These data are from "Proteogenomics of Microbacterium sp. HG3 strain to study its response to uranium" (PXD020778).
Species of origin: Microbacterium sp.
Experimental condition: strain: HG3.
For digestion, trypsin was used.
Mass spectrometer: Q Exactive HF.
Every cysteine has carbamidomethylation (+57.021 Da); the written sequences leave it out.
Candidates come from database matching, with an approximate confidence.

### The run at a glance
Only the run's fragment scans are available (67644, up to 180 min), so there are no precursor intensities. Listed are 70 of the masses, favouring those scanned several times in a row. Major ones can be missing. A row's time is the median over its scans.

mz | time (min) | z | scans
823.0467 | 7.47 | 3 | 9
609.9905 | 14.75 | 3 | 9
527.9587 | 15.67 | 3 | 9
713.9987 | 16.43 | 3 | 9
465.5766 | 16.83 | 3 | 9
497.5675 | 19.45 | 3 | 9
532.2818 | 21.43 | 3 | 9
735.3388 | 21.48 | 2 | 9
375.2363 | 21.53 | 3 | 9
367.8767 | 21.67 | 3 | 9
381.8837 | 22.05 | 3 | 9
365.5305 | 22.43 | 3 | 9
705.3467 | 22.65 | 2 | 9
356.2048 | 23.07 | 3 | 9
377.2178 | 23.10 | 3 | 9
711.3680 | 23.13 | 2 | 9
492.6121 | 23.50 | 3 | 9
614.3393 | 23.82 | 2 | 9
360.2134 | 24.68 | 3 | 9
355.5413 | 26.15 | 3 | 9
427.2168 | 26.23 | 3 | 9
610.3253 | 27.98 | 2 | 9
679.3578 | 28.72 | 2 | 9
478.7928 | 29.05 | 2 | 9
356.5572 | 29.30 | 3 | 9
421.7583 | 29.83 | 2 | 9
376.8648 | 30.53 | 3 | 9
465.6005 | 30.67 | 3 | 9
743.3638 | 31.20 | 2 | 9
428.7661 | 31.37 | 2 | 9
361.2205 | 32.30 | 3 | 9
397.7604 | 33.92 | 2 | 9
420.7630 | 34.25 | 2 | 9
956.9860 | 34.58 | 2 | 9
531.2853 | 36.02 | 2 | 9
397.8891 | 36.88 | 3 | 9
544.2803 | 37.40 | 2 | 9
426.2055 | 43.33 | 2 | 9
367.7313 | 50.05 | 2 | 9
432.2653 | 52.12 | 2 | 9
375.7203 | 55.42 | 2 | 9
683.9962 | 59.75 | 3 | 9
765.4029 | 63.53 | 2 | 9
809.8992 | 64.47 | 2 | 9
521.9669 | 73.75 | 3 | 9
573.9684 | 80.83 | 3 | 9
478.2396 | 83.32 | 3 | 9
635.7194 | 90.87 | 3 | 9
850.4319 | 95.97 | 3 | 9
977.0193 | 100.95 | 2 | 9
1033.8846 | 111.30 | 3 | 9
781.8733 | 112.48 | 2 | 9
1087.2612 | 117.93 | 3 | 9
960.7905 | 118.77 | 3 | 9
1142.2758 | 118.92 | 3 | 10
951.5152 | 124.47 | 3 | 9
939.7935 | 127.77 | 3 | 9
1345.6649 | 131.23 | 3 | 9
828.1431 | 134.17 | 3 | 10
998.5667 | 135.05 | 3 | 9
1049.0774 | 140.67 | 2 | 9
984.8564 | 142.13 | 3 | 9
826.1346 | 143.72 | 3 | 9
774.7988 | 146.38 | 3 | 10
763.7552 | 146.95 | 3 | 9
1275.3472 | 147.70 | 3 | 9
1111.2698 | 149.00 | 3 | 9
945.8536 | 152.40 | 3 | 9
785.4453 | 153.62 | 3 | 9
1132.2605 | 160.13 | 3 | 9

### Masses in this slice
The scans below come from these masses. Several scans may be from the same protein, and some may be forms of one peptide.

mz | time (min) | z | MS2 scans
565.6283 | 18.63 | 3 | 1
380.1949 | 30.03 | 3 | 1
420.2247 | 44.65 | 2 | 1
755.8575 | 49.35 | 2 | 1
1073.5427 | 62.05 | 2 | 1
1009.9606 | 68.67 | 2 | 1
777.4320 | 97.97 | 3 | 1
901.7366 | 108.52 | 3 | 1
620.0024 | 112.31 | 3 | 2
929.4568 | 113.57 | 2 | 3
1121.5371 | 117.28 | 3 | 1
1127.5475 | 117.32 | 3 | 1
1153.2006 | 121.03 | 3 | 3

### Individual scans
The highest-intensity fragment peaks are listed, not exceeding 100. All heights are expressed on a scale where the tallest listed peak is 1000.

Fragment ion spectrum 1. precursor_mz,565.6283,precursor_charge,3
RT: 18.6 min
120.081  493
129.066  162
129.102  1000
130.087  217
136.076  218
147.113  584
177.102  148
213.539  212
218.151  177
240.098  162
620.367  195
Fragment annotation: 147.113 -> y1 +K, 218.151 -> y2 +A, 620.367 -> y6, 129.102 -> y1-H2O, 130.087 -> y1-NH3, 240.098 -> b2-NH3, 120.081 -> F immonium
Match: QQNAEKGFTASTTLAK
Match confidence: low, 60%

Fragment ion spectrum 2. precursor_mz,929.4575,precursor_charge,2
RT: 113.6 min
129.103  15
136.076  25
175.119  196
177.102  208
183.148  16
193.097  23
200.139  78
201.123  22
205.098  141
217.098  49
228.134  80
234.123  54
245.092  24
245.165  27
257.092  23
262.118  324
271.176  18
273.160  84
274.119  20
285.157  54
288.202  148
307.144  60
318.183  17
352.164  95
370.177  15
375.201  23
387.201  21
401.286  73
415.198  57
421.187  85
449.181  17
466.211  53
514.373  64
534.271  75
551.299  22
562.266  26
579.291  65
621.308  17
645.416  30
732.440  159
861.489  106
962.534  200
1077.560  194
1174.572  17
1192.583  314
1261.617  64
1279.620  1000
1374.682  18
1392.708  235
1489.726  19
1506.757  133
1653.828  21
Fragment annotation: 175.119 -> y1 +R, 288.202 -> y2 +L, 401.286 -> y3 +I, 514.373 -> y4 +L, 645.416 -> y5 +M, 732.440 -> y6 +S, 861.489 -> y7 +E, 962.534 -> y8 +T, 1077.560 -> y9 +D, 1192.583 -> y10 +D, 1279.620 -> y11 +S, 1392.708 -> y12 +L, 1506.757 -> y13 +N, 1653.828 -> y14 +F, 205.098 -> b2 +GF, 352.164 -> b3 +F, 466.211 -> b4 +N, 579.291 -> b5 +L, 271.176 -> y2-NH3, 1174.572 -> y10-H2O, 1261.617 -> y11-H2O, 1374.682 -> y12-H2O, 1489.726 -> y13-NH3, 449.181 -> b4-NH3, 562.266 -> b5-NH3, 177.102 -> a2, 551.299 -> a5, 200.139 -> int. NL-CO, 201.123 -> int. LS, 228.134 -> int. NL, 234.123 -> int. FN-CO, 262.118 -> int. FN, 375.201 -> int. FNL
Match: GFFNLSDDTESMLILR
Match confidence: high, 99%

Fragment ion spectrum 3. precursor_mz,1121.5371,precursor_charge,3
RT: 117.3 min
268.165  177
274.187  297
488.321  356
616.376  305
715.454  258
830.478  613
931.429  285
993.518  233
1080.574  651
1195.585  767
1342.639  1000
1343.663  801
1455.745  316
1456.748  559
Fragment annotation: 274.187 -> y2 +VR, 488.321 -> y4 +TI, 616.376 -> y5 +Q, 715.454 -> y6 +V, 830.478 -> y7 +D, 993.518 -> y8 +Y, 1080.574 -> y9 +S, 1195.585 -> y10 +D, 1342.639 -> y11 +F, 1455.745 -> y12 +L, 931.429 -> b10, 268.165 -> b3-H2O, 1456.748 -> y12 iso1
Match: VSVQGSGMGQPSMAIYANELFDSYDVQTIVR
Match confidence: fairly high, 90%

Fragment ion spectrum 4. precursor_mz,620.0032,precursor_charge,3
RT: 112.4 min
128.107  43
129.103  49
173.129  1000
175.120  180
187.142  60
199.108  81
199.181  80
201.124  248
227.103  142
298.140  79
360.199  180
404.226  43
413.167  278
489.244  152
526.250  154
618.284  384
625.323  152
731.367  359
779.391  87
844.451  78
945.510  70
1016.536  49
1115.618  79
Fragment annotation: 175.120 -> y1 +R, 360.199 -> y3 +AN, 489.244 -> y4 +E, 618.284 -> y5 +E, 731.367 -> y6 +I, 844.451 -> y7 +L, 945.510 -> y8 +T, 1016.536 -> y9 +A, 1115.618 -> y10 +V, 201.124 -> b2 +TV, 173.129 -> a2, 199.108 -> int. PE-CO, 227.103 -> int. PE, 298.140 -> int. PEA
Match: TVPEAEIVATLIEEANR as its M+3 isotope
Match confidence: high, 99%

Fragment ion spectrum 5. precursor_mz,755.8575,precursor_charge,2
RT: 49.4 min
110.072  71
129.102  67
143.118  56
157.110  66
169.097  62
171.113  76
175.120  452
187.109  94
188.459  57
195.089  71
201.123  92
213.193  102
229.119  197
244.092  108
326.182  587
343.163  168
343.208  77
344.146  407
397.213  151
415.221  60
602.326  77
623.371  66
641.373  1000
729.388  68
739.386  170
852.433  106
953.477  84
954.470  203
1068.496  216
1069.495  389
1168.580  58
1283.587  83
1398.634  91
Fragment annotation: 175.120 -> y1 +R, 602.326 -> y5, 852.433 -> y7 +SY, 953.477 -> y8 +T, 1068.496 -> y9 +D, 229.119 -> b2 +ID, 344.146 -> b3 +D, 157.110 -> y1-H2O, 201.123 -> a2
Match: IDDVDTSYAQLDR
Match confidence: high, 99%

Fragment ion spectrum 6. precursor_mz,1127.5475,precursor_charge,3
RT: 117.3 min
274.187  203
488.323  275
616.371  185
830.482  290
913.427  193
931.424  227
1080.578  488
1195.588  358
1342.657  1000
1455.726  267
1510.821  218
Fragment annotation: 274.187 -> y2 +VR, 488.323 -> y4 +TI, 616.371 -> y5 +Q, 830.482 -> y7 +DV, 1080.578 -> y9 +SY, 1195.588 -> y10 +D, 1342.657 -> y11 +F, 1455.726 -> y12 +L, 931.424 -> b10, 913.427 -> b10-H2O
Match: VSVQGSGMGQPSM[+15.9949]AIYANELFDSYDVQTIVR as its M+2 isotope
Match confidence: medium, 80%

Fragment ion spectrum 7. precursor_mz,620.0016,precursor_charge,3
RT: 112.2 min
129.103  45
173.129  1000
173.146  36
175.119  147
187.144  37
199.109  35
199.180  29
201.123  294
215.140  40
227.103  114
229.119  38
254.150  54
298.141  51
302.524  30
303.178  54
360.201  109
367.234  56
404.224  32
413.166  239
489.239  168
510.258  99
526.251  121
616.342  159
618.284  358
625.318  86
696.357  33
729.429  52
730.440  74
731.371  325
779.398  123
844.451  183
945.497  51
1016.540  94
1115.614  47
Fragment annotation: 175.119 -> y1 +R, 360.201 -> y3 +AN, 489.239 -> y4 +E, 618.284 -> y5 +E, 731.371 -> y6 +I, 844.451 -> y7 +L, 945.497 -> y8 +T, 1016.540 -> y9 +A, 1115.614 -> y10 +V, 779.398 -> y14 2+, 201.123 -> b2 +TV, 173.129 -> a2, 187.144 -> int. TL-CO, 199.109 -> int. PE-CO, 215.140 -> int. TL, 227.103 -> int. PE, 298.141 -> int. PEA
Match: TVPEAEIVATLIEEANR as its M+3 isotope
Match confidence: high, 99%

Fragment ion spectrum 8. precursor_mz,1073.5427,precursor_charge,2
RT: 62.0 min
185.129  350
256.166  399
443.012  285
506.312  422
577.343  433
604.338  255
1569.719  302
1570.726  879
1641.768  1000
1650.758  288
Fragment annotation: 604.338 -> y5, 1569.719 -> y14, 185.129 -> b2 +IA, 256.166 -> b3 +A, 506.312 -> b5 +LH, 577.343 -> b6 +A
Match: IAALHAGESYVDDISSEQLK
Match confidence: fairly high, 90%

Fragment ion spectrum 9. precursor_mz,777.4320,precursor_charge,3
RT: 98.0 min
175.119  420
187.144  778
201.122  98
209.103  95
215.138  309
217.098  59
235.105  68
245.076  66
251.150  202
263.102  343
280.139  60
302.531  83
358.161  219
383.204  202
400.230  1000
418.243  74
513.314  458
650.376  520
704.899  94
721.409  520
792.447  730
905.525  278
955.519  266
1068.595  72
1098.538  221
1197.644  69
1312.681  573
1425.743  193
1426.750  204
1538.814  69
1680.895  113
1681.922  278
Fragment annotation: 175.119 -> y1 +R, 400.230 -> y4 +PGA, 513.314 -> y5 +L, 650.376 -> y6 +H, 721.409 -> y7 +A, 792.447 -> y8 +A, 905.525 -> y9 +L, 215.138 -> b2 +TL, 955.519 -> b8, 1068.595 -> b9 +L, 1197.644 -> b10 +E, 1312.681 -> b11 +D, 1425.743 -> b12 +L, 383.204 -> y4-NH3, 187.144 -> a2, 209.103 -> int. AH, 245.076 -> int. DE, 251.150 -> int. HL, 280.139 -> int. AAH, 358.161 -> int. LDE, 1426.750 -> b12 iso1
Match: TLDENRLLLEDLLAAHLPGAR
Match confidence: high, 99%

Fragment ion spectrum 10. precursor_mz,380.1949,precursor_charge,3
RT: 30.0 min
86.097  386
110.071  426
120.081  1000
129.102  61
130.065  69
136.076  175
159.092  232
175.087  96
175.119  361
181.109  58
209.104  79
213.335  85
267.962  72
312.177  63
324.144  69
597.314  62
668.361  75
Fragment annotation: 175.119 -> y1 +R, 312.177 -> y2 +H, 668.361 -> y5 +AVW, 181.109 -> int. HA-CO, 209.104 -> int. HA, 324.144 -> int. WH, 110.071 -> H immonium, 120.081 -> F immonium, 159.092 -> W immonium
Match: FWHAVWHR
Match confidence: fairly high, 90%

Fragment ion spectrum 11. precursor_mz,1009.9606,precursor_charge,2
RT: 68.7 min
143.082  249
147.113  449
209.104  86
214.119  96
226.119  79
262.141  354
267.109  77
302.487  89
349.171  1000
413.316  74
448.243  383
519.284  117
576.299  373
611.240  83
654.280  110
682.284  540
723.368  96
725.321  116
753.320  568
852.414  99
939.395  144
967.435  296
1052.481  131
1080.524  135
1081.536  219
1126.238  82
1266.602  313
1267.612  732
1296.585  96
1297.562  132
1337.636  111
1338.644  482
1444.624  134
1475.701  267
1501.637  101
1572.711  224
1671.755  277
Fragment annotation: 147.113 -> y1 +K, 262.141 -> y2 +D, 349.171 -> y3 +S, 448.243 -> y4 +V, 519.284 -> y5 +A, 576.299 -> y6 +G, 723.368 -> y7 +F, 852.414 -> y8 +E, 967.435 -> y9 +D, 1080.524 -> y10 +I, 1266.602 -> y11 +W, 1337.636 -> y12 +A, 143.082 -> b2 +AA, 214.119 -> b3 +A, 682.284 -> b7, 753.320 -> b8 +A, 939.395 -> b9 +W, 1052.481 -> b10 +I, 725.321 -> a8, 209.104 -> int. HA, 267.109 -> int. EH
Match: AAASDEHAWIDEFGAVSDK
Match confidence: high, 99%

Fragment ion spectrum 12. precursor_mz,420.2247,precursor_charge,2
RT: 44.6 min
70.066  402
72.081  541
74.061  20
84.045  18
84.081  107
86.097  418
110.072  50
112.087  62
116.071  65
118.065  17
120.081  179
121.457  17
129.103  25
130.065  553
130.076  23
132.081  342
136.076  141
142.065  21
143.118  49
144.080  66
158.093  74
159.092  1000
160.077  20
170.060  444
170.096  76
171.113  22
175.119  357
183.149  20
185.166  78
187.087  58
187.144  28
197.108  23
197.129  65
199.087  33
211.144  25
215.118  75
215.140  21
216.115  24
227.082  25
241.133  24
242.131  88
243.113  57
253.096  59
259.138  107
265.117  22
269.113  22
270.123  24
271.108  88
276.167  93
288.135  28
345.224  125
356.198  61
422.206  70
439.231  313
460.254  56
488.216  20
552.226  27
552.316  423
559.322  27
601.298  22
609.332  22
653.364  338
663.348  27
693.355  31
Fragment annotation: no ion series assigned
Match: no peptide assigned

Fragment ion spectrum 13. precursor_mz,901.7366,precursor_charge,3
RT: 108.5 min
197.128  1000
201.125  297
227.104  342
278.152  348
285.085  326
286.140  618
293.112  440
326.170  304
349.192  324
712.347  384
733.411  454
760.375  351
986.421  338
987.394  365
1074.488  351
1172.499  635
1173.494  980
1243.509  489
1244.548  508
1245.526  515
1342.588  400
Fragment annotation: no ion series assigned
Match: none found

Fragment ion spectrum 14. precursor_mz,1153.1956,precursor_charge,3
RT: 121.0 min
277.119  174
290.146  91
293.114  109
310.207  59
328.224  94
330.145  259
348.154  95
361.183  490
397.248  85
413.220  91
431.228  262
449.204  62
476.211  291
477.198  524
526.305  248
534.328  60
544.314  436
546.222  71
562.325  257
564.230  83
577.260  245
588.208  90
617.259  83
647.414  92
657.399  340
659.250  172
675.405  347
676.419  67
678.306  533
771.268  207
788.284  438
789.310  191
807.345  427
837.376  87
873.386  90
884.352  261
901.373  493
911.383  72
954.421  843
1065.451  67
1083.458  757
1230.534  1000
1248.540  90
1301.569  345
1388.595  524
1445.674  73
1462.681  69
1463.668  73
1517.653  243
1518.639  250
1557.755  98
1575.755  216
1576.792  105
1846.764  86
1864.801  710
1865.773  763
Fragment annotation: no ion series assigned
Match: no confident match

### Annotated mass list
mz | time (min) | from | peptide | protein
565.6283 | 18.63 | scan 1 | QQNAEKGFTASTTLAK (uncertain) | -
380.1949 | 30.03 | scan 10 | FWHAVWHR | Uncharacterized protein (A0AAJ5VA82)
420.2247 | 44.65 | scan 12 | unlabelled | -
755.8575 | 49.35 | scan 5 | IDDVDTSYAQLDR | -
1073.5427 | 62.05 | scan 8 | IAALHAGESYVDDISSEQLK | -
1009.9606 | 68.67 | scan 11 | AAASDEHAWIDEFGAVSDK | -
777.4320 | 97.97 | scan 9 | TLDENRLLLEDLLAAHLPGAR | -
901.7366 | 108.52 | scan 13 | unlabelled | -
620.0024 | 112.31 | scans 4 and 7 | TVPEAEIVATLIEEANR as its M+3 isotope | -
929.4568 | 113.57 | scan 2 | GFFNLSDDTESMLILR | Uncharacterized protein (A0AAJ5VA82)
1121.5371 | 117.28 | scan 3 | VSVQGSGMGQPSMAIYANELFDSYDVQTIVR | -
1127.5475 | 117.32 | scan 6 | VSVQGSGMGQPSM[+15.9949]AIYANELFDSYDVQTIVR as its M+2 isotope (uncertain) | -
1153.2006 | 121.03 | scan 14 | unlabelled | -

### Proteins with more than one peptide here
- Scans 2 and 10: 2 peptides of Uncharacterized protein (PWF71_14700, A0AAJ5VA82, Microbacterium maritypicum). These scans cover residues 142-157 and 184-191 of its 265 residues.